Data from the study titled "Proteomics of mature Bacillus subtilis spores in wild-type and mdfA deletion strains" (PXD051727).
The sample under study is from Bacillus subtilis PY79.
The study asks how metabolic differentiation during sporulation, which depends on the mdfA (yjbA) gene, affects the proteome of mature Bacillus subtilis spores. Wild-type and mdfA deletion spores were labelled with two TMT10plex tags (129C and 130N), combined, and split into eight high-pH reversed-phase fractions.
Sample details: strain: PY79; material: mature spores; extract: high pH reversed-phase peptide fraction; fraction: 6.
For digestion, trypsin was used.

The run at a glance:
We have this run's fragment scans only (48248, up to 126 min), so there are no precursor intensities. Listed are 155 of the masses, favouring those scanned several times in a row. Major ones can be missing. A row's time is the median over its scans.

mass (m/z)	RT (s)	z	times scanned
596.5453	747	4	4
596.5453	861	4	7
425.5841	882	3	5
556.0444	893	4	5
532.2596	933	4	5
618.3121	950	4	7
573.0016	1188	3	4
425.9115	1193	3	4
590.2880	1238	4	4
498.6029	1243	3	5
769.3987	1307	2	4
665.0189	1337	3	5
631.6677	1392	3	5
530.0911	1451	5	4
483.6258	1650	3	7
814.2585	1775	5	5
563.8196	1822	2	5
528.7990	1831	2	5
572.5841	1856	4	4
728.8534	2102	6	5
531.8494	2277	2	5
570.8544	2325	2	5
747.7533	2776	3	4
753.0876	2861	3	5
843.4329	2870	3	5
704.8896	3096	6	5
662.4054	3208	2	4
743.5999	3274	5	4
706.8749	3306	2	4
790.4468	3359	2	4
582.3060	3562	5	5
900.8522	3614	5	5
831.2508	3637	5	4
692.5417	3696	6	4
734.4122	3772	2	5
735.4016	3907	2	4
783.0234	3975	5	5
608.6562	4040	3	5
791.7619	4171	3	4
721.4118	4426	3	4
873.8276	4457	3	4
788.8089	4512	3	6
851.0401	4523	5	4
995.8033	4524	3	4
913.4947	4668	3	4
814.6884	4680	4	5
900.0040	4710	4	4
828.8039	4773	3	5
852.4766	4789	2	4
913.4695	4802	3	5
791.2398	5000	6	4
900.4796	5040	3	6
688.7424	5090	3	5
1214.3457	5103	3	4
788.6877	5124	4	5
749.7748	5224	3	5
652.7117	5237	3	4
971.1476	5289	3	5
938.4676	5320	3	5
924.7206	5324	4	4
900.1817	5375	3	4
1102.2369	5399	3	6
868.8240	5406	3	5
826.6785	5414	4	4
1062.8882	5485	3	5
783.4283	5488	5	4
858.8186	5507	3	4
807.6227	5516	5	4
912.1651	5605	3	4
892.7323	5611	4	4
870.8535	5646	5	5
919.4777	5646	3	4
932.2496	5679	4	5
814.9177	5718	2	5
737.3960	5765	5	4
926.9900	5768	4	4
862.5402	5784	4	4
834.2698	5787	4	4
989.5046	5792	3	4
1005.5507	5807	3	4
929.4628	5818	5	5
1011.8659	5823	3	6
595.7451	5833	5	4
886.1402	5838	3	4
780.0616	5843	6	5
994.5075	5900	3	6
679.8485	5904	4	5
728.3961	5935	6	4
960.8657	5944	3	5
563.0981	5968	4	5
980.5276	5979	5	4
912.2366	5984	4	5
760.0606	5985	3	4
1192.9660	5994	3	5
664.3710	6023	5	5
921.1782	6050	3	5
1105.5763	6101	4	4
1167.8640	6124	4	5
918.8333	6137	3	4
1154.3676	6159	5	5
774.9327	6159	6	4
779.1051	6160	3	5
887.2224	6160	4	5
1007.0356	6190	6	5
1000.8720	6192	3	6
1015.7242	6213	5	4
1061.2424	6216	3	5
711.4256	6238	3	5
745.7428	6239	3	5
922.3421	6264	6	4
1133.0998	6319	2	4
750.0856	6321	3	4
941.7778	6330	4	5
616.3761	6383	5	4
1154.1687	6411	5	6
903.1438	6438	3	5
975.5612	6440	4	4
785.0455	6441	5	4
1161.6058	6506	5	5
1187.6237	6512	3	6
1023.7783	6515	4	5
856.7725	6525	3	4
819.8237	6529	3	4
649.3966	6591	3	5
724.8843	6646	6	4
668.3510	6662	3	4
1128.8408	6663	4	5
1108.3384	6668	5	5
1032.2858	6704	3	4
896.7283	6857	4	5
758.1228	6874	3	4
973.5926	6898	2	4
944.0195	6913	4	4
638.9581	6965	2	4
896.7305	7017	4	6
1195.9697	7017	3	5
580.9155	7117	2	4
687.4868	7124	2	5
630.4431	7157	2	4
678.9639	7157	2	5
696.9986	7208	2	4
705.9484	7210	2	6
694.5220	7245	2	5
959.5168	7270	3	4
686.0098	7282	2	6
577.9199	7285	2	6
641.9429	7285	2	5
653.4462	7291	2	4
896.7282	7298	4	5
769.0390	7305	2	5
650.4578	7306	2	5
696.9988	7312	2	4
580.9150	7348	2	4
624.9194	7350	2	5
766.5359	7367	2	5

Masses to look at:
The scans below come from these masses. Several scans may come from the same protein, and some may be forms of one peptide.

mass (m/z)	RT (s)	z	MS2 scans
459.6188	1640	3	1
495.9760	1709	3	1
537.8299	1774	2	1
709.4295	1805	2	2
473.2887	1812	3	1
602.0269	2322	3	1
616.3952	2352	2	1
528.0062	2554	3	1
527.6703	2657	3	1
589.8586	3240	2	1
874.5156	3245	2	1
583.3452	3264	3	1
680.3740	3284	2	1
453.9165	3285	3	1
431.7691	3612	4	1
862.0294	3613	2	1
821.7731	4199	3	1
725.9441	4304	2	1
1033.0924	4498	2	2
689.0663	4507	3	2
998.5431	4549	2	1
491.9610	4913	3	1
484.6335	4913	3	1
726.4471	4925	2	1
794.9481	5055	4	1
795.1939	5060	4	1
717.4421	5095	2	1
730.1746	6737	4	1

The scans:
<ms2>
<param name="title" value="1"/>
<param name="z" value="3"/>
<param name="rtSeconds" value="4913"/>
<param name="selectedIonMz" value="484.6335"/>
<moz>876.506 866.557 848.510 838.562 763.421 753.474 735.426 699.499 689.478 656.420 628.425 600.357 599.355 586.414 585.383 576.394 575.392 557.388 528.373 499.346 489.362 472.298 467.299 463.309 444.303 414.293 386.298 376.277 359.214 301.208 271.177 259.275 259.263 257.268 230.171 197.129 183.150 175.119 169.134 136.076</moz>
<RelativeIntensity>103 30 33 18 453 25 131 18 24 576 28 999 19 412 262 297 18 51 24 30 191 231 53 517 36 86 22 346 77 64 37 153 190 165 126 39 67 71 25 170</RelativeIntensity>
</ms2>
Potential peptides:
* (+229.16)-AIADYLLSK(+229.16) (prob. 99%)
Protein: 5-amino-6-(5-phospho-D-ribitylamino)uracil phosphatase YwtE (ywtE, P96741)
What each peak is: 376.277 y1 +K(+229.16), 463.309 y2 +S, 576.394 y3 +L, 689.478 y4 +L, 301.208 b1 +(+229.16)-A, 414.293 b2 +I, 600.357 b4 +AD, 763.421 b5 +Y, 876.506 b6 +L, 386.298 a2, 735.426 a5, 848.510 a6, 136.076 immonium Y, 230.171 intact tag

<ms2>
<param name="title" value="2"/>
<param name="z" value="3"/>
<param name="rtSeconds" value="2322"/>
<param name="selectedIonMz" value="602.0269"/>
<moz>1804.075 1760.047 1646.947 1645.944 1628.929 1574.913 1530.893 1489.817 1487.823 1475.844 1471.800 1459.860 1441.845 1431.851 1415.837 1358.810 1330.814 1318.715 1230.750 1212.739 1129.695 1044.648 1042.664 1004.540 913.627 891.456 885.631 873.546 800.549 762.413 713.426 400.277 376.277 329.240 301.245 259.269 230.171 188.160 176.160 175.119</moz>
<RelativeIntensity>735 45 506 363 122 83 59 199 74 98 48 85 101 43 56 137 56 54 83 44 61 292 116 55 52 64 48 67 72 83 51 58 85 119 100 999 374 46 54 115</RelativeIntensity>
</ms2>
Potential peptides:
* (+229.16)-VNK(+229.16)LESTQTAVR (prob. 99%)
Protein: Cell wall-associated protease (wprA, P54423)
What each peak is: 175.119 y1 +R, 762.413 y7, 891.456 y8 +E, 1004.540 y9 +L, 1475.844 y11 +NK(+229.16), 329.240 b1 +(+229.16)-V, 800.549 b3 +NK(+229.16), 913.627 b4 +L, 1042.664 b5 +E, 1129.695 b6 +S, 1230.750 b7 +T, 1358.810 b8 +Q, 1459.860 b9 +T, 1530.893 b10 +A, 1212.739 b7-18, 1441.845 b9-18, 301.245 a1, 885.631 a4, 1330.814 a8, 1804.075 p, 230.171 intact tag

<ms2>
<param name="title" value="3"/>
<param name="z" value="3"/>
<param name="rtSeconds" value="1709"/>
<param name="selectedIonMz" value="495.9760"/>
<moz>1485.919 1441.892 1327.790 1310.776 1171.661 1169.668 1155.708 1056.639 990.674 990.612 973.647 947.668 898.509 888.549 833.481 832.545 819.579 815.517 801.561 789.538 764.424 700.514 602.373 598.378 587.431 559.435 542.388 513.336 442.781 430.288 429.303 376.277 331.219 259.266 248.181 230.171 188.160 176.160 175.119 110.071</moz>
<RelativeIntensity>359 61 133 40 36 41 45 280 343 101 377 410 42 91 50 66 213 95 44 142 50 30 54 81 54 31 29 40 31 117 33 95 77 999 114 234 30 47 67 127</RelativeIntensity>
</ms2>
Potential peptides:
* (+229.16)-TVPAPTTGK(+229.16)R (prob. 90%)
Protein: Succinate-semialdehyde dehydrogenase [NADP(+)] (gabD, P94428)
What each peak is: 175.119 y1 +R, 888.549 y6, 1056.639 y8 +PA, 1155.708 y9 +V, 331.219 b1 +(+229.16)-T, 430.288 b2 +V, 598.378 b4 +PA, 1485.919 p, 230.171 intact tag

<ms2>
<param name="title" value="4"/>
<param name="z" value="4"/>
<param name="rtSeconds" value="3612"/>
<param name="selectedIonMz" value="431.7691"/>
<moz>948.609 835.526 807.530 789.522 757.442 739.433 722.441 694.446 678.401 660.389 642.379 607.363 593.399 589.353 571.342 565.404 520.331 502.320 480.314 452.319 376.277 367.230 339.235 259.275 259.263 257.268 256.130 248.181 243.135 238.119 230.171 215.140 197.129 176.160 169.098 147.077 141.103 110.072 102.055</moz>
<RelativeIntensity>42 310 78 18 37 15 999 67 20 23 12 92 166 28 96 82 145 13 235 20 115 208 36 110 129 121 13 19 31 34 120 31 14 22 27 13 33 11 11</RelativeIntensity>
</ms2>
Potential peptides:
* (+229.16)-HIIEILPASSGK(+229.16) selected as M+1 (prob. 99%)
Protein: 5-amino-6-(5-phospho-D-ribitylamino)uracil phosphatase YwtE (ywtE, P96741)
What each peak is: 376.277 y1 +K(+229.16), 520.331 y3 +SG, 607.363 y4 +S, 678.401 y5 +A, 367.230 b1 +(+229.16)-H, 480.314 b2 +I, 593.399 b3 +I, 722.441 b4 +E, 835.526 b5 +I, 948.609 b6 +L, 502.320 y3-18, 589.353 y4-18, 660.389 y5-18, 757.442 y6-18, 339.235 a1, 452.319 a2, 565.404 a3, 694.446 a4, 807.530 a5, 141.103 internal-PA-28, 169.098 internal-PA, 215.140 internal-IE-28, 238.119 internal-PAS-18, 243.135 internal-IE, 256.130 internal-PAS, 102.055 immonium E, 110.072 immonium H, 230.171 intact tag

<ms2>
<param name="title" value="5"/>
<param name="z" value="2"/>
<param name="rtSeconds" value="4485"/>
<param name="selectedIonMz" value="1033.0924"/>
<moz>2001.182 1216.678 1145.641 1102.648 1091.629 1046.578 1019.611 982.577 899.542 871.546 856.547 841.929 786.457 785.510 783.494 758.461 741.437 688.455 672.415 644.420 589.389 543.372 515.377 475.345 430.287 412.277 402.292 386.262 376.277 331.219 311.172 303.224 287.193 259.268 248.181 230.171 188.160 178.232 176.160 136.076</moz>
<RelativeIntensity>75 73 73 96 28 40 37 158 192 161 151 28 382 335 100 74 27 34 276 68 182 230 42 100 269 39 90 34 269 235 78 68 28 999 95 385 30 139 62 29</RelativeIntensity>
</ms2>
Potential peptides:
* (+229.16)-TVLENIM(+15.99)YAPVNVK(+229.16) (prob. 99%)
Protein: Arginine transport ATP-binding protein ArtM (artM, P54537)
What each peak is: 376.277 y1 +K(+229.16), 475.345 y2 +V, 589.389 y3 +N, 688.455 y4 +V, 785.510 y5 +P, 856.547 y6 +A, 1019.611 y7 +Y, 331.219 b1 +(+229.16)-T, 430.287 b2 +V, 543.372 b3 +L, 672.415 b4 +E, 786.457 b5 +N, 899.542 b6 +I, 1046.578 b7 +M(+15.99), 1102.648 y8-64, 412.277 b2-18, 982.577 b7-64, 1145.641 b8-64, 1216.678 b9-64, 303.224 a1, 402.292 a2, 515.377 a3, 644.420 a4, 758.461 a5, 871.546 a6, 311.172 internal-PVN, 136.076 immonium Y, 230.171 intact tag

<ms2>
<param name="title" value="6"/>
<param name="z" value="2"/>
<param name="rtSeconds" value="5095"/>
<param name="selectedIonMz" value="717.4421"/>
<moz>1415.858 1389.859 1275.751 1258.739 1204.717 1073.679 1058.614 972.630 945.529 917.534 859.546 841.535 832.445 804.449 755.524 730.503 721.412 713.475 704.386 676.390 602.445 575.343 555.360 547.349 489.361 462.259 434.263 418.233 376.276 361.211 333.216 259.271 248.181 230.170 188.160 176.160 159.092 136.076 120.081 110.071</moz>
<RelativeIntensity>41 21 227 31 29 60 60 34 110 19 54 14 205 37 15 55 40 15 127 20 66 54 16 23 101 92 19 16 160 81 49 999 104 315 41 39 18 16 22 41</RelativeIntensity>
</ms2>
Potential peptides:
* (+229.16)-MTLEQLLK(+229.16) (prob. 99%)
Protein: Putative ABC transporter substrate-binding lipoprotein YhfQ (yhfQ, C0SP94)
What each peak is: 376.276 y1 +K(+229.16), 489.361 y2 +L, 602.445 y3 +L, 730.503 y4 +Q, 859.546 y5 +E, 972.630 y6 +L, 1073.679 y7 +T, 361.211 b1 +(+229.16)-M, 462.259 b2 +T, 575.343 b3 +L, 704.386 b4 +E, 832.445 b5 +Q, 945.529 b6 +L, 1058.614 b7 +L, 713.475 y4-17, 841.535 y5-18, 333.216 a1, 434.263 a2, 547.349 a3, 676.390 a4, 804.449 a5, 917.534 a6, 230.170 intact tag

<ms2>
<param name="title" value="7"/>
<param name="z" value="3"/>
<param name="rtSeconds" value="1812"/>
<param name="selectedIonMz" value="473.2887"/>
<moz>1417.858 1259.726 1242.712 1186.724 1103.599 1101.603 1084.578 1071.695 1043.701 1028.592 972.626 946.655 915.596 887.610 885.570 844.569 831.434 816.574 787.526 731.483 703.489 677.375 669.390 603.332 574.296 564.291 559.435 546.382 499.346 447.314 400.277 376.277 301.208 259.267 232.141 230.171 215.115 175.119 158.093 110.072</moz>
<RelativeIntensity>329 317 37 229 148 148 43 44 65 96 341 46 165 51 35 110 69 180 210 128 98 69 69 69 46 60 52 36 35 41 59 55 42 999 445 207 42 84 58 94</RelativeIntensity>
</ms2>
Potential peptides:
* (+229.16)-K(+229.16)GSLAGVDGR (prob. 99%)
Protein: Single-stranded DNA-binding protein A (ssbA, P37455)
What each peak is: 175.119 y1 +R, 232.141 y2 +G, 574.296 y6, 831.434 y9 +GSL, 731.483 b3 +(+229.16)-K(+229.16)GS, 844.569 b4 +L, 915.596 b5 +A, 972.626 b6 +G, 1071.695 b7 +V, 1186.724 b8 +D, 158.093 y1-17, 215.115 y2-17, 559.435 a1, 703.489 a3, 816.574 a4, 887.610 a5, 1043.701 a7, 1417.858 p, 230.171 intact tag

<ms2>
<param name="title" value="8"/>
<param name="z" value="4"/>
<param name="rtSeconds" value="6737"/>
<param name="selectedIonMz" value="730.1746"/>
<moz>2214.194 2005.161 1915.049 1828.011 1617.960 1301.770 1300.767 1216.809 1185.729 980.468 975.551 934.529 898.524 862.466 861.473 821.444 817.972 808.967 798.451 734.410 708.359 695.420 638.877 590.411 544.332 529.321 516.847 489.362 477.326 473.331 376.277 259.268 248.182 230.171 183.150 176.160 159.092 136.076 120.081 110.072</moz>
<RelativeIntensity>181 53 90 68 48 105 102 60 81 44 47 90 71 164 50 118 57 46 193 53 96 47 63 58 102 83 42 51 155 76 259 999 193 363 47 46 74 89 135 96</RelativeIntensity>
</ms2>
Potential peptides:
* (+229.16)-WYELIVEHK(+229.16)EELADLITK(+229.16) selected as M+1 (prob. 99%)
Protein: Succinate-semialdehyde dehydrogenase [NADP(+)] (gabD, P94428)
What each peak is: 376.277 y1 +K(+229.16), 477.326 y2 +T, 590.411 y3 +I, 708.359 b3 +(+229.16)-WYE, 821.444 b4 +L, 934.529 b5 +I, 1915.049 b11, 2214.194 b14 +LAD, 110.072 immonium H, 136.076 immonium Y, 159.092 immonium W, 230.171 intact tag

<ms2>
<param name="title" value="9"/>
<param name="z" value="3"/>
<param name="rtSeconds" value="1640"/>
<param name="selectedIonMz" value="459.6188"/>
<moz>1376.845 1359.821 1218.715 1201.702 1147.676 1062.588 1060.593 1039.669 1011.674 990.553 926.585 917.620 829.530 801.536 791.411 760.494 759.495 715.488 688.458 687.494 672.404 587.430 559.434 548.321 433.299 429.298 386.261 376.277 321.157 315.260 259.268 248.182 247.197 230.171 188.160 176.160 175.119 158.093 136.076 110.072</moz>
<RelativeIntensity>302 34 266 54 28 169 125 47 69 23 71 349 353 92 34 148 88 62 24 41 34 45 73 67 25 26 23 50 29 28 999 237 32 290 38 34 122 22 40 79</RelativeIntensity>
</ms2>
Potential peptides:
* (+229.16)-K(+229.16)QNPIYR (prob. 99%)
Protein: PTS system mannose-specific EIIBCA component (manP, O31645)
What each peak is: 175.119 y1 +R, 548.321 y4 +PIY, 587.430 b1 +(+229.16)-K(+229.16), 715.488 b2 +Q, 829.530 b3 +N, 926.585 b4 +P, 1039.669 b5 +I, 158.093 y1-17, 321.157 y2-17, 559.434 a1, 687.494 a2, 801.536 a3, 1011.674 a5, 1376.845 p, 136.076 immonium Y, 230.171 intact tag

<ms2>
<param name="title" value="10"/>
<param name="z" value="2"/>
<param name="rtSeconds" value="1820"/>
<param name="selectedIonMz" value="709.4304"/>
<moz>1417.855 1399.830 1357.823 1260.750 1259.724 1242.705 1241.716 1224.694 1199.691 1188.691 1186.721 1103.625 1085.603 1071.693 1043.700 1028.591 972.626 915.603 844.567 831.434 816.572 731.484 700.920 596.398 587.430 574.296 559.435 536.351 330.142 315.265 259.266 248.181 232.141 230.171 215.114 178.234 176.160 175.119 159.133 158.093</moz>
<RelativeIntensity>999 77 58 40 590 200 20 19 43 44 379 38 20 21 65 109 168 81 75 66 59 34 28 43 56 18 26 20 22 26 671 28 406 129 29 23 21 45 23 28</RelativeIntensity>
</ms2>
The same neutral mass as scan 7, in a different charge state and at about the same time. Shared peaks include scan 7's b5, b6, b7, b8, y1, y2, y6 and y9.
Potential peptides:
* (+229.16)-K(+229.16)GSLAGVDGR (prob. 99%)
Protein: Single-stranded DNA-binding protein A (ssbA, P37455)
What each peak is: 175.119 y1 +R, 232.141 y2 +G, 574.296 y6, 831.434 y9 +GSL, 587.430 b1 +(+229.16)-K(+229.16), 731.484 b3 +GS, 844.567 b4 +L, 915.603 b5 +A, 972.626 b6 +G, 1071.693 b7 +V, 536.351 b7^2, 1186.721 b8 +D, 158.093 y1-17, 215.114 y2-17, 330.142 y3-17, 559.435 a1, 816.572 a4, 1043.700 a7, 700.920 p-17^2, 1417.855 p, 230.171 intact tag

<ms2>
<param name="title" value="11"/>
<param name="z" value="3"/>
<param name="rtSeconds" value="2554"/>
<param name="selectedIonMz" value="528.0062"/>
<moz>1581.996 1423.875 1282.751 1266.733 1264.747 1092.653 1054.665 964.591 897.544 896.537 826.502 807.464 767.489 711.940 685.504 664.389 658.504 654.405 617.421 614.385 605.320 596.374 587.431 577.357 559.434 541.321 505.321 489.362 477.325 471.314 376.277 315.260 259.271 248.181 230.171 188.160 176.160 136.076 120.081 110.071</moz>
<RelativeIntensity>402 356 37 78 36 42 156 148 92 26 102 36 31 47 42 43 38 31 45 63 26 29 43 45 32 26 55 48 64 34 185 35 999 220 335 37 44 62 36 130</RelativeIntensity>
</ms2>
Potential peptides:
* (+229.16)-K(+229.16)VYDQLK(+229.16) selected as M+1 (prob. 70%)
Protein: Putative ABC transporter substrate-binding lipoprotein YhfQ (yhfQ, C0SP94), if the peptide is right
What each peak is: 376.277 y1 +K(+229.16), 489.362 y2 +L, 617.421 y3 +Q, 587.431 b1 +(+229.16)-K(+229.16), 964.591 b4 +VYD, 1092.653 b5 +Q, 559.434 a1, 658.504 a2, 136.076 immonium Y, 230.171 intact tag

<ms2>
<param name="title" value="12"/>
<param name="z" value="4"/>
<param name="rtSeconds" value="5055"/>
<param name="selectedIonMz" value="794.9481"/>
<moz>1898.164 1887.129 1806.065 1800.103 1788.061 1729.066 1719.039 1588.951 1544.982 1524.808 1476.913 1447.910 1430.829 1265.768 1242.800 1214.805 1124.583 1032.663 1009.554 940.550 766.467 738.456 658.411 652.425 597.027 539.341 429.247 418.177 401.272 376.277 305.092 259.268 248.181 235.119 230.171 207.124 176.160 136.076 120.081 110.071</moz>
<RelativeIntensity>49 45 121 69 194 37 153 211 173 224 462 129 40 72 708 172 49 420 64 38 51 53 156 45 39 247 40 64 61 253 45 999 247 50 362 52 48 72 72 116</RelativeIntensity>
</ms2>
Potential peptides:
* (+229.16)-QFGIK(+229.16)PIPHIESVFDGGENIYK(+229.16) selected as M+1 (prob. 99%)
Protein: 5-amino-6-(5-phospho-D-ribitylamino)uracil phosphatase YwtE (ywtE, P96741)
What each peak is: 376.277 y1 +K(+229.16), 539.341 y2 +Y, 652.425 y3 +I, 766.467 y4 +N, 1009.554 y7 +GGE, 1124.583 y8 +D, 1032.663 b5, 1242.800 b7 +PI, 1476.913 b9 +PH, 1719.039 b11 +IE, 1806.065 b12 +S, 1788.061 b12-18, 1887.129 b13-18, 1214.805 a7, 207.124 internal-PH-28, 235.119 internal-PH, 110.071 immonium H, 120.081 immonium F, 136.076 immonium Y, 230.171 intact tag

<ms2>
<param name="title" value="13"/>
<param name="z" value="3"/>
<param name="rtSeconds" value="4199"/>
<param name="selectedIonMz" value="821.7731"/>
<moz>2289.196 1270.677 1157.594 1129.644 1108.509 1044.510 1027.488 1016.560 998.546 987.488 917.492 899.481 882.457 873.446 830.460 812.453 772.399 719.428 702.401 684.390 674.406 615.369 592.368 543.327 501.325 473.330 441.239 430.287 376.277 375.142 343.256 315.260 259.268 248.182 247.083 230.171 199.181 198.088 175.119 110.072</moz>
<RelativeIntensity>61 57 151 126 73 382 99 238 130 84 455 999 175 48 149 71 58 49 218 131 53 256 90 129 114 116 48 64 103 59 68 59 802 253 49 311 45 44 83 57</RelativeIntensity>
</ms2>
Potential peptides:
* (+229.16)-ISANSQSVLLIGNTNDTIM(+15.99)AR (prob. 99%)
Protein: Putative ABC transporter substrate-binding lipoprotein YhfQ (yhfQ, C0SP94)
What each peak is: 175.119 y1 +R, 1108.509 y10, 343.256 b1 +(+229.16)-I, 430.287 b2 +S, 501.325 b3 +A, 615.369 b4 +N, 702.401 b5 +S, 830.460 b6 +Q, 917.492 b7 +S, 1016.560 b8 +V, 1129.644 b9 +L, 2289.196 b20, 543.327 y5-64, 772.399 y7-64, 873.446 y8-64, 987.488 y9-64, 1044.510 y10-64, 1157.594 y11-64, 1270.677 y12-64, 684.390 b5-18, 812.453 b6-18, 899.481 b7-18, 998.546 b8-18, 315.260 a1, 473.330 a3, 674.406 a5, 230.171 intact tag

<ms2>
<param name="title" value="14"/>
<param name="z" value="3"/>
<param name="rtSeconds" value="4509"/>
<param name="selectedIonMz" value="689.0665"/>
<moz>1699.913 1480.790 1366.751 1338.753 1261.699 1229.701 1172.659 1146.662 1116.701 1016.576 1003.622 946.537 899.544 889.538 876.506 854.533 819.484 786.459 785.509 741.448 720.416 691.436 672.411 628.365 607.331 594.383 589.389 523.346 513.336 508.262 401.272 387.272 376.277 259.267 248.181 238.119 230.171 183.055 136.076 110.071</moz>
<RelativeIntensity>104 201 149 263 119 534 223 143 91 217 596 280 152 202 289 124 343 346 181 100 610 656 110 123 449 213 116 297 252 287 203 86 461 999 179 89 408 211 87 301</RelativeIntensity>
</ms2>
Potential peptides:
* (+229.16)-YDVIVGPTTPTPAFK(+229.16) selected as M+1 (prob. 90%)
Protein: Glutamyl-tRNA(Gln) amidotransferase subunit A (gatA, O06491)
What each peak is: 376.277 y1 +K(+229.16), 523.346 y2 +F, 594.383 y3 +A, 691.436 y4 +P, 889.538 y6 +PT, 508.262 b2 +(+229.16)-YD, 607.331 b3 +V, 720.416 b4 +I, 819.484 b5 +V, 876.506 b6 +G, 136.076 immonium Y, 230.171 intact tag

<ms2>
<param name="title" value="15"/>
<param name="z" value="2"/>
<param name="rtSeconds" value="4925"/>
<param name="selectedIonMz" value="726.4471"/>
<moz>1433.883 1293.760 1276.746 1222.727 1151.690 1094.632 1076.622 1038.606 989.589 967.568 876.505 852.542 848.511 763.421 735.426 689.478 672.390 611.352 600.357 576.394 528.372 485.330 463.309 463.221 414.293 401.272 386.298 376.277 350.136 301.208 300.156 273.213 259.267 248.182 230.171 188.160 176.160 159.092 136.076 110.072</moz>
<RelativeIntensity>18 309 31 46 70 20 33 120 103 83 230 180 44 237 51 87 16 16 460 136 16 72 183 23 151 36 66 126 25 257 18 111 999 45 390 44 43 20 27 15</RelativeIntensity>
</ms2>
Same neutral mass as scan 1, in a different charge state and at about the same time. Recurring here: scan 1's b2, b4, b5, b6, y1, y2, y3 and y4.
Potential peptides:
* (+229.16)-AIADYLLSK(+229.16) (prob. 99%)
Protein: 5-amino-6-(5-phospho-D-ribitylamino)uracil phosphatase YwtE (ywtE, P96741)
What each peak is: 376.277 y1 +K(+229.16), 463.309 y2 +S, 576.394 y3 +L, 689.478 y4 +L, 852.542 y5 +Y, 967.568 y6 +D, 1038.606 y7 +A, 1151.690 y8 +I, 301.208 b1 +(+229.16)-A, 414.293 b2 +I, 485.330 b3 +A, 600.357 b4 +D, 763.421 b5 +Y, 876.505 b6 +L, 989.589 b7 +L, 1076.622 b8 +S, 273.213 a1, 386.298 a2, 735.426 a5, 848.511 a6, 300.156 internal-IAD, 350.136 internal-ADY, 463.221 internal-IADY, 136.076 immonium Y, 230.171 intact tag

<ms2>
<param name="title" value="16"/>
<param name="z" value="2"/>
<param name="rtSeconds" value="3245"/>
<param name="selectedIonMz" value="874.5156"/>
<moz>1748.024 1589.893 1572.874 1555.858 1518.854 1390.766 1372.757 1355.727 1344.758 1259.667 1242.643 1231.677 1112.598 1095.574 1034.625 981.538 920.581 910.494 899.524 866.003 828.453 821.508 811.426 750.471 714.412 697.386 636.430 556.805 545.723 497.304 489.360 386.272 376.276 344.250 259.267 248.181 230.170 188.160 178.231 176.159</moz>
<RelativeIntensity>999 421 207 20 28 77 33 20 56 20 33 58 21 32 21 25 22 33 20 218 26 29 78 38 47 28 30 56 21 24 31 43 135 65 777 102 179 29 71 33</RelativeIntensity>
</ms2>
Potential peptides:
* (+229.16)-RQAENVANFLK(+229.16) (prob. 99%)
Protein: Single-stranded DNA-binding protein A (ssbA, P37455)
What each peak is: 376.276 y1 +K(+229.16), 489.360 y2 +L, 636.430 y3 +F, 750.471 y4 +N, 821.508 y5 +A, 920.581 y6 +V, 1034.625 y7 +N, 386.272 b1 +(+229.16)-R, 714.412 b4 +QAE, 828.453 b5 +N, 1112.598 b8 +VAN, 556.805 b8^2, 1259.667 b9 +F, 1372.757 b10 +L, 1344.758 y10-18, 497.304 b2-17, 697.386 b4-17, 811.426 b5-17, 910.494 b6-17, 981.538 b7-17, 1095.574 b8-17, 1242.643 b9-17, 1355.727 b10-17, 1231.677 a9, 866.003 p-17^2, 1748.024 p, 230.170 intact tag

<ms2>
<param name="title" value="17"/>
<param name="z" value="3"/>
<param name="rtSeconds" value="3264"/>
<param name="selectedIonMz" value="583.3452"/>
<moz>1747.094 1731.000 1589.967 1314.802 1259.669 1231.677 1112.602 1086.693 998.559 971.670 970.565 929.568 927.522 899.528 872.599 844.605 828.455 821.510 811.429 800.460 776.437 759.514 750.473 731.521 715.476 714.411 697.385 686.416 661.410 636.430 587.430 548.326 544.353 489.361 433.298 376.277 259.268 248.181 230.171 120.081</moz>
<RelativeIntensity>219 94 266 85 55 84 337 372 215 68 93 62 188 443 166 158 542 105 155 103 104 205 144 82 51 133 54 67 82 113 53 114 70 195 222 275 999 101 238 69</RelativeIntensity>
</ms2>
The same neutral mass as scan 16, at another charge and at about the same time. Recurring here: that scan's b5, b8, b9, y1, y2, y3, y4 and y5.
Potential peptides:
* (+229.16)-RQAENVANFLK(+229.16) (prob. 99%)
Protein: Single-stranded DNA-binding protein A (ssbA, P37455)
What each peak is: 376.277 y1 +K(+229.16), 489.361 y2 +L, 636.430 y3 +F, 750.473 y4 +N, 821.510 y5 +A, 714.411 b4, 828.455 b5 +N, 927.522 b6 +V, 998.559 b7 +A, 1112.602 b8 +N, 1259.669 b9 +F, 697.385 b4-17, 811.429 b5-17, 686.416 a4, 800.460 a5, 899.528 a6, 970.565 a7, 1231.677 a9, 120.081 immonium F, 230.171 intact tag

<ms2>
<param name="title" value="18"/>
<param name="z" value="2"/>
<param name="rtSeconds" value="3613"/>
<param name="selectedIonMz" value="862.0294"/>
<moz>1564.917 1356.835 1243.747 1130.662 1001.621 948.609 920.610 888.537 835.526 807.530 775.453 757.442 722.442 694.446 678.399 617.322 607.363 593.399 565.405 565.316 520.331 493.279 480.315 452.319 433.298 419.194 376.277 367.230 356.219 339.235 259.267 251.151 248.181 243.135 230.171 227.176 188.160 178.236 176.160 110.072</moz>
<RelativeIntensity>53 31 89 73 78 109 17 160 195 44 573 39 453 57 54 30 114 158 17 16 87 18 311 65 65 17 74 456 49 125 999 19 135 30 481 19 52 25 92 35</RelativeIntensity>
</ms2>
Potential peptides:
* (+229.16)-HIIEILPASSGK(+229.16) (prob. 99%)
Protein: 5-amino-6-(5-phospho-D-ribitylamino)uracil phosphatase YwtE (ywtE, P96741)
What each peak is: 376.277 y1 +K(+229.16), 433.298 y2 +G, 520.331 y3 +S, 607.363 y4 +S, 678.399 y5 +A, 775.453 y6 +P, 888.537 y7 +L, 1001.621 y8 +I, 1130.662 y9 +E, 1243.747 y10 +I, 1356.835 y11 +I, 367.230 b1 +(+229.16)-H, 480.315 b2 +I, 593.399 b3 +I, 722.442 b4 +E, 835.526 b5 +I, 948.609 b6 +L, 757.442 y6-18, 339.235 a1, 452.319 a2, 565.405 a3, 694.446 a4, 807.530 a5, 920.610 a6, 227.176 internal-II, 243.135 internal-IE, 356.219 internal-IIE, 110.072 immonium H, 230.171 intact tag

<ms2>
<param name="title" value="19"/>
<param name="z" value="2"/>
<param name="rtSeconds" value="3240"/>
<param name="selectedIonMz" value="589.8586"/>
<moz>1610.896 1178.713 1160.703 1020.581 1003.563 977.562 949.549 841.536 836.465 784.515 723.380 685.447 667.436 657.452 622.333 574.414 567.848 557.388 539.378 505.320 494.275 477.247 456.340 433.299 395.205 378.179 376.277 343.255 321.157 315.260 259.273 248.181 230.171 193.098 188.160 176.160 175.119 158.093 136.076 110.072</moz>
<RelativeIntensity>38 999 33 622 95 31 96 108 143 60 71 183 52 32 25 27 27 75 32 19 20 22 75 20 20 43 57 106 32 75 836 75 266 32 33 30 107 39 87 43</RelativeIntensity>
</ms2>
Potential peptides:
* (+229.16)-LLTQVGYR (prob. 99%)
Protein: Putative ABC transporter substrate-binding lipoprotein YhfQ (yhfQ, C0SP94)
What each peak is: 175.119 y1 +R, 395.205 y3 +GY, 494.275 y4 +V, 622.333 y5 +Q, 723.380 y6 +T, 836.465 y7 +L, 343.255 b1 +(+229.16)-L, 456.340 b2 +L, 557.388 b3 +T, 685.447 b4 +Q, 784.515 b5 +V, 841.536 b6 +G, 158.093 y1-17, 321.157 y2-17, 378.179 y3-17, 477.247 y4-17, 539.378 b3-18, 667.436 b4-18, 315.260 a1, 657.452 a4, 1178.713 p, 136.076 immonium Y, 230.171 intact tag

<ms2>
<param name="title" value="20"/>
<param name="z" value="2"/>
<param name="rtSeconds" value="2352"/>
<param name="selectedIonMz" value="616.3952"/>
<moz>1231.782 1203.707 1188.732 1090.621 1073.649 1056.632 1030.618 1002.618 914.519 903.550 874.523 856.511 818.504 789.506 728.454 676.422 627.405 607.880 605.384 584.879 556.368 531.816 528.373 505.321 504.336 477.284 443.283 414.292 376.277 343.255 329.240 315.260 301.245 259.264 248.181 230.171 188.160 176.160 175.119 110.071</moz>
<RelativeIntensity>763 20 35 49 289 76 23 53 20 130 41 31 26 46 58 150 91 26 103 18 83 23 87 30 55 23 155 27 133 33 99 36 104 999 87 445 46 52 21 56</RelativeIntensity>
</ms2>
Potential peptides:
* (+229.16)-VNIATQK(+229.16) (prob. 99%)
Protein: Cell wall-associated protease (wprA, P54423)
What each peak is: 376.277 y1 +K(+229.16), 504.336 y2 +Q, 605.384 y3 +T, 676.422 y4 +A, 789.506 y5 +I, 903.550 y6 +N, 329.240 b1 +(+229.16)-V, 443.283 b2 +N, 556.368 b3 +I, 627.405 b4 +A, 728.454 b5 +T, 856.511 b6 +Q, 301.245 a1, 528.373 a3, 607.880 p-17^2, 1231.782 p, 230.171 intact tag

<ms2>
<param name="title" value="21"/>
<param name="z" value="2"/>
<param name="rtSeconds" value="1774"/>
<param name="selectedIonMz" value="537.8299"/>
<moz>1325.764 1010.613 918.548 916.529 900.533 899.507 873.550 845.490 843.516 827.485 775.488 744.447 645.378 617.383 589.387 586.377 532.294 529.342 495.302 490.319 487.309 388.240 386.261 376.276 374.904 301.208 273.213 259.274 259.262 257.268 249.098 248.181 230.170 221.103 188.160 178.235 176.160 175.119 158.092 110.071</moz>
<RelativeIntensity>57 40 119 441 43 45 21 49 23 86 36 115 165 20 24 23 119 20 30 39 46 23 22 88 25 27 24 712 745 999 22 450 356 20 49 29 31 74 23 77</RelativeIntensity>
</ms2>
Potential peptides:
* (+229.16)-GSSAIVVGR (prob. 90%)
Protein: Orotidine 5'-phosphate decarboxylase (pyrF, P25971)
What each peak is: 175.119 y1 +R, 532.294 b4, 645.378 b5 +I, 744.447 b6 +V, 843.516 b7 +V, 900.533 b8 +G, 158.092 y1-17, 617.383 a5, 230.170 intact tag

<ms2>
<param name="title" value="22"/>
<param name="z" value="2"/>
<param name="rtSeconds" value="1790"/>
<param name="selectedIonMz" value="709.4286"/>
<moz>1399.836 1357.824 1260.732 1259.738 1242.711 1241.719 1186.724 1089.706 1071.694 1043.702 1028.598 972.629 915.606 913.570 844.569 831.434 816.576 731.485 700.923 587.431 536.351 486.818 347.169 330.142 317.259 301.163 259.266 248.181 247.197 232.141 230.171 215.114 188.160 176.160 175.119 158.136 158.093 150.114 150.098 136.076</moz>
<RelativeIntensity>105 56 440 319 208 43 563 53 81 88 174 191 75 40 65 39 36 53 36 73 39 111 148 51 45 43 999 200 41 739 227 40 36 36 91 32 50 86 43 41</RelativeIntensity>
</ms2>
The same neutral mass as scan 7, in a different charge state and at about the same time. Recurring here: scan 7's b4, b5, b6, b7, b8, y1, y2 and y9.
Potential peptides:
* (+229.16)-K(+229.16)GSLAGVDGR (prob. 99%)
Protein: Single-stranded DNA-binding protein A (ssbA, P37455)
What each peak is: 175.119 y1 +R, 232.141 y2 +G, 347.169 y3 +D, 831.434 y9, 587.431 b1 +(+229.16)-K(+229.16), 731.485 b3 +GS, 844.569 b4 +L, 915.606 b5 +A, 972.629 b6 +G, 486.818 b6^2, 1071.694 b7 +V, 536.351 b7^2, 1186.724 b8 +D, 158.093 y1-17, 215.114 y2-17, 330.142 y3-17, 816.576 a4, 1043.702 a7, 700.923 p-17^2, 230.171 intact tag

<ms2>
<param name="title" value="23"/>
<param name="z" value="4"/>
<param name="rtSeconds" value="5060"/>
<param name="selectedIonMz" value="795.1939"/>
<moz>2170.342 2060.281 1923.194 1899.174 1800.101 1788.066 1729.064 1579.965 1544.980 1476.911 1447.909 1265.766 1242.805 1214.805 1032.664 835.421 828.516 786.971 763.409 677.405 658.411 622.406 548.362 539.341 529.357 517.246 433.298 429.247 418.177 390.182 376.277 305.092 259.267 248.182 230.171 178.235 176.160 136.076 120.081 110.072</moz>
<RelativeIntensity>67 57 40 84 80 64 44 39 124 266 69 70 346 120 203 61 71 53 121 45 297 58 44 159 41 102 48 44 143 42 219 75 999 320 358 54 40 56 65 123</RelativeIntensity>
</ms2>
Potential peptides:
* (+229.16)-QFGIK(+229.16)PIPHIESVFDGGEN(+0.98)IYK(+229.16) selected as M+1 (prob. 45%)
* (+229.16)-QFGIK(+229.16)PIPHIESVFDGGENIYK(+229.16) selected as M+2 (prob. 15%)
Protein: 5-amino-6-(5-phospho-D-ribitylamino)uracil phosphatase YwtE (ywtE, P96741), if the peptide is right
What each peak is for the leading candidate: 376.277 y1 +K(+229.16), 539.341 y2 +Y, 1032.664 b5, 1242.805 b7 +PI, 1476.911 b9 +PH, 1788.066 b12-18, 1214.805 a7, 110.072 immonium H, 120.081 immonium F, 136.076 immonium Y, 230.171 intact tag

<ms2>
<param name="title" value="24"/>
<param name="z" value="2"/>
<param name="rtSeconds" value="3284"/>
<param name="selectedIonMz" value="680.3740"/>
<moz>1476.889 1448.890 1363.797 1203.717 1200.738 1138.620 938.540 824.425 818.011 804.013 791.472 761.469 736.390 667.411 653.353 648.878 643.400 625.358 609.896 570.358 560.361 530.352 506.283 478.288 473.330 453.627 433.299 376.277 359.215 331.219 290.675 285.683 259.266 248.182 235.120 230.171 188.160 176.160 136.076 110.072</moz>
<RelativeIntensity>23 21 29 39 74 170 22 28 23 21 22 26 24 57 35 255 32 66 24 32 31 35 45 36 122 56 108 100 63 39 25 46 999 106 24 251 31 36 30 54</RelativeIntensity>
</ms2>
Potential peptides:
* (+229.16)-EFFM(+15.99)SPK(+229.16) (prob. 99%)
Protein: Arginine transport ATP-binding protein ArtM (artM, P54537)
What each peak is: 376.277 y1 +K(+229.16), 473.330 y2 +P, 560.361 y3 +S, 359.215 b1 +(+229.16)-E, 506.283 b2 +F, 653.353 b3 +F, 643.400 y4-64, 736.390 b4-64, 331.219 a1, 478.288 a2, 625.358 a3, 230.171 intact tag

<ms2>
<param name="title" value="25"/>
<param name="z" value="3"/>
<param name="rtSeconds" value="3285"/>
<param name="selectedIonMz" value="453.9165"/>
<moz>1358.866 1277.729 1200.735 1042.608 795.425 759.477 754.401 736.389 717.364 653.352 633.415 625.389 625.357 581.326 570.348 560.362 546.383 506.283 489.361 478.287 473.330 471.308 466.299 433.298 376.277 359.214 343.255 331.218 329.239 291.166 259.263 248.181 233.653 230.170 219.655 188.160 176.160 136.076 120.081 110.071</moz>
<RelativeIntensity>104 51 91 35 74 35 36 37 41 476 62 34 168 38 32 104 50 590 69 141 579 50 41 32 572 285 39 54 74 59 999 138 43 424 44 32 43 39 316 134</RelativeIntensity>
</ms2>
Same neutral mass as scan 24, at another charge and at about the same time. Shared peaks include that scan's b1, b2, b3, y1, y2 and y3.
Potential peptides:
* (+229.16)-EFFM(+15.99)SPK(+229.16) (prob. 99%)
Protein: Arginine transport ATP-binding protein ArtM (artM, P54537)
What each peak is: 376.277 y1 +K(+229.16), 473.330 y2 +P, 560.362 y3 +S, 359.214 b1 +(+229.16)-E, 506.283 b2 +F, 653.352 b3 +F, 736.389 b4-64, 331.218 a1, 478.287 a2, 625.357 a3, 120.081 immonium F, 230.170 intact tag

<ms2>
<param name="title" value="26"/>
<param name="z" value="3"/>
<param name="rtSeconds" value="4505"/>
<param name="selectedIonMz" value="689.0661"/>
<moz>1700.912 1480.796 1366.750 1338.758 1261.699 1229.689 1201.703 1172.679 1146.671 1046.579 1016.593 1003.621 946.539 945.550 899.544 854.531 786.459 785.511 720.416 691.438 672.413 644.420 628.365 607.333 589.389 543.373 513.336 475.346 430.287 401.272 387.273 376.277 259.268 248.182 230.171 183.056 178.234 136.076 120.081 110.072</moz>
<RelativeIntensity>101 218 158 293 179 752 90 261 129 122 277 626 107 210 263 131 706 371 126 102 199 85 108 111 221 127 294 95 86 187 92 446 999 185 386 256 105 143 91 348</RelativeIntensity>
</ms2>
The same neutral mass as scan 5, in a different charge state and at about the same time. Shared peaks include scan 5's b4, b5, b6, b7, y1, y2, y3 and y5.
Potential peptides:
* (+229.16)-TVLENIM(+15.99)YAPVNVK(+229.16) (prob. 99%)
Protein: Arginine transport ATP-binding protein ArtM (artM, P54537)
What each peak is: 376.277 y1 +K(+229.16), 475.346 y2 +V, 589.389 y3 +N, 785.511 y5 +PV, 430.287 b2 +(+229.16)-TV, 543.373 b3 +L, 672.413 b4 +E, 786.459 b5 +N, 899.544 b6 +I, 1046.579 b7 +M(+15.99), 644.420 a4, 136.076 immonium Y, 230.171 intact tag

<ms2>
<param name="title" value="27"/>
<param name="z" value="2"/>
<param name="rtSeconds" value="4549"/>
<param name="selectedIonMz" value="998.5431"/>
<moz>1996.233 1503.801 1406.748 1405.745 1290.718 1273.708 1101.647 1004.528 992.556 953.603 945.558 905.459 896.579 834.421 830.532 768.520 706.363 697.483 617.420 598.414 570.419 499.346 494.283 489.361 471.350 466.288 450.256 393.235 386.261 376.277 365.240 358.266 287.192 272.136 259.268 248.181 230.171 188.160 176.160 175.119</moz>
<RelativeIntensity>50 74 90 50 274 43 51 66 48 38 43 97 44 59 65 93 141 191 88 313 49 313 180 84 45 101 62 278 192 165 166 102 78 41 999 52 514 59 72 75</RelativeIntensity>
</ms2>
Potential peptides:
* (+229.16)-YTPN(+0.98)GAAVATFTLAVNR (prob. 99%)
Protein: Single-stranded DNA-binding protein A (ssbA, P37455)
What each peak is: 175.119 y1 +R, 992.556 y9, 1290.718 y13, 1405.745 y14 +N(+0.98), 393.235 b1 +(+229.16)-Y, 494.283 b2 +T, 706.363 b4 +PN(+0.98), 834.421 b6 +GA, 905.459 b7 +A, 1004.528 b8 +V, 272.136 y2-17, 365.240 a1, 466.288 a2, 230.171 intact tag

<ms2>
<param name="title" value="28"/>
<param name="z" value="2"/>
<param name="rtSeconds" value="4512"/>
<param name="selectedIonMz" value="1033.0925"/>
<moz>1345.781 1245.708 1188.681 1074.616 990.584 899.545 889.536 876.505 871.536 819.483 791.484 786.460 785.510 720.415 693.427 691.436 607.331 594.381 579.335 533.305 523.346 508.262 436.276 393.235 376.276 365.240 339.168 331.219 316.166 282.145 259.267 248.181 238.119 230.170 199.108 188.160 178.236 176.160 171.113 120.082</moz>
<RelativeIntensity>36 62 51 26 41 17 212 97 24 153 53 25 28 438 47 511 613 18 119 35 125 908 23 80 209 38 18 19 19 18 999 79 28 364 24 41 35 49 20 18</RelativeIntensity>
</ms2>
Potential peptides:
* (+229.16)-YDVIVGPTTPTPAFK(+229.16) selected as M+1 (prob. 90%)
Protein: Glutamyl-tRNA(Gln) amidotransferase subunit A (gatA, O06491)
What each peak is: 376.276 y1 +K(+229.16), 523.346 y2 +F, 594.381 y3 +A, 691.436 y4 +P, 889.536 y6 +PT, 990.584 y7 +T, 1188.681 y9 +PT, 1245.708 y10 +G, 393.235 b1 +(+229.16)-Y, 508.262 b2 +D, 607.331 b3 +V, 720.415 b4 +I, 819.483 b5 +V, 876.505 b6 +G, 365.240 a1, 579.335 a3, 791.484 a5, 171.113 internal-PT-28, 199.108 internal-PT, 316.166 internal-PAF, 120.082 immonium F, 230.170 intact tag

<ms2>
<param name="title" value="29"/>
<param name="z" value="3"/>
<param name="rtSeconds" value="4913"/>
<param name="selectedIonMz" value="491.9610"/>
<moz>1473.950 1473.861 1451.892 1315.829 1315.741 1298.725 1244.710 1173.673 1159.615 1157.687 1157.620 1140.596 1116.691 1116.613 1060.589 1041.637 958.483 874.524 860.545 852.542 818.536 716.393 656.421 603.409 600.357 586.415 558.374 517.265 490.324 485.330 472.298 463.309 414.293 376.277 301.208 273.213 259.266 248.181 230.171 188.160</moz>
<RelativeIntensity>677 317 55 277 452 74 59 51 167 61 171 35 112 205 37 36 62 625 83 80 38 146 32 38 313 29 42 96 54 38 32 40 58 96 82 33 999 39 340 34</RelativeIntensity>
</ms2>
Potential peptides:
* (+229.16)-AIADYLLSK(+229.16), carrying a sodium ion in place of a proton (+21.982 Da) at an undetermined site (prob. 40%)
Protein: 5-amino-6-(5-phospho-D-ribitylamino)uracil phosphatase YwtE (ywtE, P96741), if the peptide is right
What each peak is: 376.277 y1 +K(+229.16), 463.309 y2 +S, 852.542 y5 +YLL, 1060.589 y7 +AD(+21.98), 1173.673 y8 +I, 301.208 b1 +(+229.16)-A, 414.293 b2 +I, 485.330 b3 +A, 273.213 a1, 230.171 intact tag

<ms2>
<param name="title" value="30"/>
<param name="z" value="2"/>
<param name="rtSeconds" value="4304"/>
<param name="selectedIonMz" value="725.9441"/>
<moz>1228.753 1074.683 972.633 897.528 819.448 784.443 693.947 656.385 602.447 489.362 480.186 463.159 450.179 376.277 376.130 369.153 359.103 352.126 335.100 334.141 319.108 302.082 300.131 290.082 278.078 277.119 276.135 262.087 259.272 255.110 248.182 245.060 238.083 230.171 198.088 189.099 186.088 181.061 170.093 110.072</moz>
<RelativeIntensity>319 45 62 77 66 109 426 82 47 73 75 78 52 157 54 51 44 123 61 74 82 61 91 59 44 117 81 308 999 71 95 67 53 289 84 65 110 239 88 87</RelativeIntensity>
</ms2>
Potential peptides:
* (+229.16)-M(+15.99)TLEQLLK(+229.16) selected as M+1 (prob. 75%)
Protein: Putative ABC transporter substrate-binding lipoprotein YhfQ (yhfQ, C0SP94), if the peptide is right
What each peak is: 376.277 y1 +K(+229.16), 489.362 y2 +L, 602.447 y3 +L, 972.633 y6 +LEQ, 656.385 b4-64, 784.443 b5-64, 897.528 b6-64, 230.171 intact tag

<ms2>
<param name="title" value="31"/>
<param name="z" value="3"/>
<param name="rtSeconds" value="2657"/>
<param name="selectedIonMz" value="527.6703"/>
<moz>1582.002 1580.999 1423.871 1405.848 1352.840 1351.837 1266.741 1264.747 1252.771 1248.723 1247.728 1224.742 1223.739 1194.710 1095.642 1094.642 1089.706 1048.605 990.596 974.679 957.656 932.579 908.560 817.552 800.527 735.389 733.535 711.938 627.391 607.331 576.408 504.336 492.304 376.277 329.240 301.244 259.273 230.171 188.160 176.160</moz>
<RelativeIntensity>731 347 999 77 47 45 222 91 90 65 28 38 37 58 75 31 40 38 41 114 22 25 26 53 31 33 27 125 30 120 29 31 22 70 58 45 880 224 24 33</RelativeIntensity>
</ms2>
Potential peptides:
* (+229.16)-VYDQLK(+229.16)K(+229.16) (prob. 90%)
Protein: Putative ABC transporter substrate-binding lipoprotein YhfQ (yhfQ, C0SP94)
What each peak is: 376.277 y1 +K(+229.16), 733.535 y2 +K(+229.16), 974.679 y4 +QL, 1089.706 y5 +D, 1252.771 y6 +Y, 329.240 b1 +(+229.16)-V, 492.304 b2 +Y, 607.331 b3 +D, 735.389 b4 +Q, 957.656 y4-17, 301.244 a1, 1580.999 p, 230.171 intact tag

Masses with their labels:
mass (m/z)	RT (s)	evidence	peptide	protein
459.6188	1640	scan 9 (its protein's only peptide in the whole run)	(+229.16)-K(+229.16)QNPIYR	manP (rests on one peptide)
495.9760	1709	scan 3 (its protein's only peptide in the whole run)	(+229.16)-TVPAPTTGK(+229.16)R	gabD (rests on one peptide)
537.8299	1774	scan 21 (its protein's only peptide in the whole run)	(+229.16)-GSSAIVVGR	pyrF (rests on one peptide)
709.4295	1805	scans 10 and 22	(+229.16)-K(+229.16)GSLAGVDGR	ssbA
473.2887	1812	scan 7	(+229.16)-K(+229.16)GSLAGVDGR	ssbA
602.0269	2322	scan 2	(+229.16)-VNK(+229.16)LESTQTAVR	wprA
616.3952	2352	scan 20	(+229.16)-VNIATQK(+229.16)	wprA
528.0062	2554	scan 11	(+229.16)-K(+229.16)VYDQLK(+229.16) selected as M+1 (uncertain)	yhfQ, if the peptide is right
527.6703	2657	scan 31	(+229.16)-VYDQLK(+229.16)K(+229.16)	yhfQ
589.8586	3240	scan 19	(+229.16)-LLTQVGYR	yhfQ
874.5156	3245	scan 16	(+229.16)-RQAENVANFLK(+229.16)	ssbA
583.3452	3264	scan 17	(+229.16)-RQAENVANFLK(+229.16)	ssbA
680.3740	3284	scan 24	(+229.16)-EFFM(+15.99)SPK(+229.16)	artM
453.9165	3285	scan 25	(+229.16)-EFFM(+15.99)SPK(+229.16)	artM
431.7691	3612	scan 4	(+229.16)-HIIEILPASSGK(+229.16) selected as M+1	ywtE
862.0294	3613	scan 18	(+229.16)-HIIEILPASSGK(+229.16)	ywtE
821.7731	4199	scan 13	(+229.16)-ISANSQSVLLIGNTNDTIM(+15.99)AR	yhfQ
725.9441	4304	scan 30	(+229.16)-M(+15.99)TLEQLLK(+229.16) selected as M+1 (uncertain)	yhfQ, if the peptide is right
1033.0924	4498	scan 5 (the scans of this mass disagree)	(+229.16)-TVLENIM(+15.99)YAPVNVK(+229.16)	artM
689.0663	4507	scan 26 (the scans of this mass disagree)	(+229.16)-TVLENIM(+15.99)YAPVNVK(+229.16)	artM
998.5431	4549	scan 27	(+229.16)-YTPN(+0.98)GAAVATFTLAVNR	ssbA
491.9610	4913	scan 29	(+229.16)-AIADYLLSK(+229.16) with a sodium ion in place of a proton (+21.982 Da); the site is not settled (only a guess)	ywtE, if the peptide is right
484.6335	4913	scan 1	(+229.16)-AIADYLLSK(+229.16)	ywtE
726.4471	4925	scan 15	(+229.16)-AIADYLLSK(+229.16)	ywtE
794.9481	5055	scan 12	(+229.16)-QFGIK(+229.16)PIPHIESVFDGGENIYK(+229.16) selected as M+1	ywtE
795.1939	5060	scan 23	(+229.16)-QFGIK(+229.16)PIPHIESVFDGGEN(+0.98)IYK(+229.16) selected as M+1 (only a guess)	ywtE, if the peptide is right
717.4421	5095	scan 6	(+229.16)-MTLEQLLK(+229.16)	yhfQ
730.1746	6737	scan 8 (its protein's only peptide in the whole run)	(+229.16)-WYELIVEHK(+229.16)EELADLITK(+229.16) selected as M+1	gabD (rests on one peptide)

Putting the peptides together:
- Scans 1, 4, 12, 15 and 18: 3 peptides of 5-amino-6-(5-phospho-D-ribitylamino)uracil phosphatase YwtE (ywtE, P96741). These scans cover residues 87-95, 146-167 and 199-210 of its 286 residues. Scans 23 and 29 may belong here too.
- Scans 2 and 20: 2 peptides of Cell wall-associated protease (wprA, P54423). These scans cover residues 738-749 and 780-786 of its 894 residues.
- Scans 3 and 8: 2 peptides of Succinate-semialdehyde dehydrogenase [NADP(+)] (gabD, P94428). These scans cover residues 56-73 and 107-116 of its 462 residues.
- Scans 5, 24, 25 and 26: 2 peptides of Arginine transport ATP-binding protein ArtM (artM, P54537). These scans cover residues 93-106 and 222-228 of its 240 residues.
- Scans 6, 13, 19 and 31: 4 peptides of Putative ABC transporter substrate-binding lipoprotein YhfQ (yhfQ, C0SP94). These scans cover residues 126-132, 184-204, 213-220 and 242-249 of its 323 residues. Scans 11 and 30 may belong here too.
- Scans 7, 10, 16, 17, 22 and 27: 3 peptides of Single-stranded DNA-binding protein A (ssbA, P37455). These scans cover residues 19-35 and 56-76 of its 172 residues.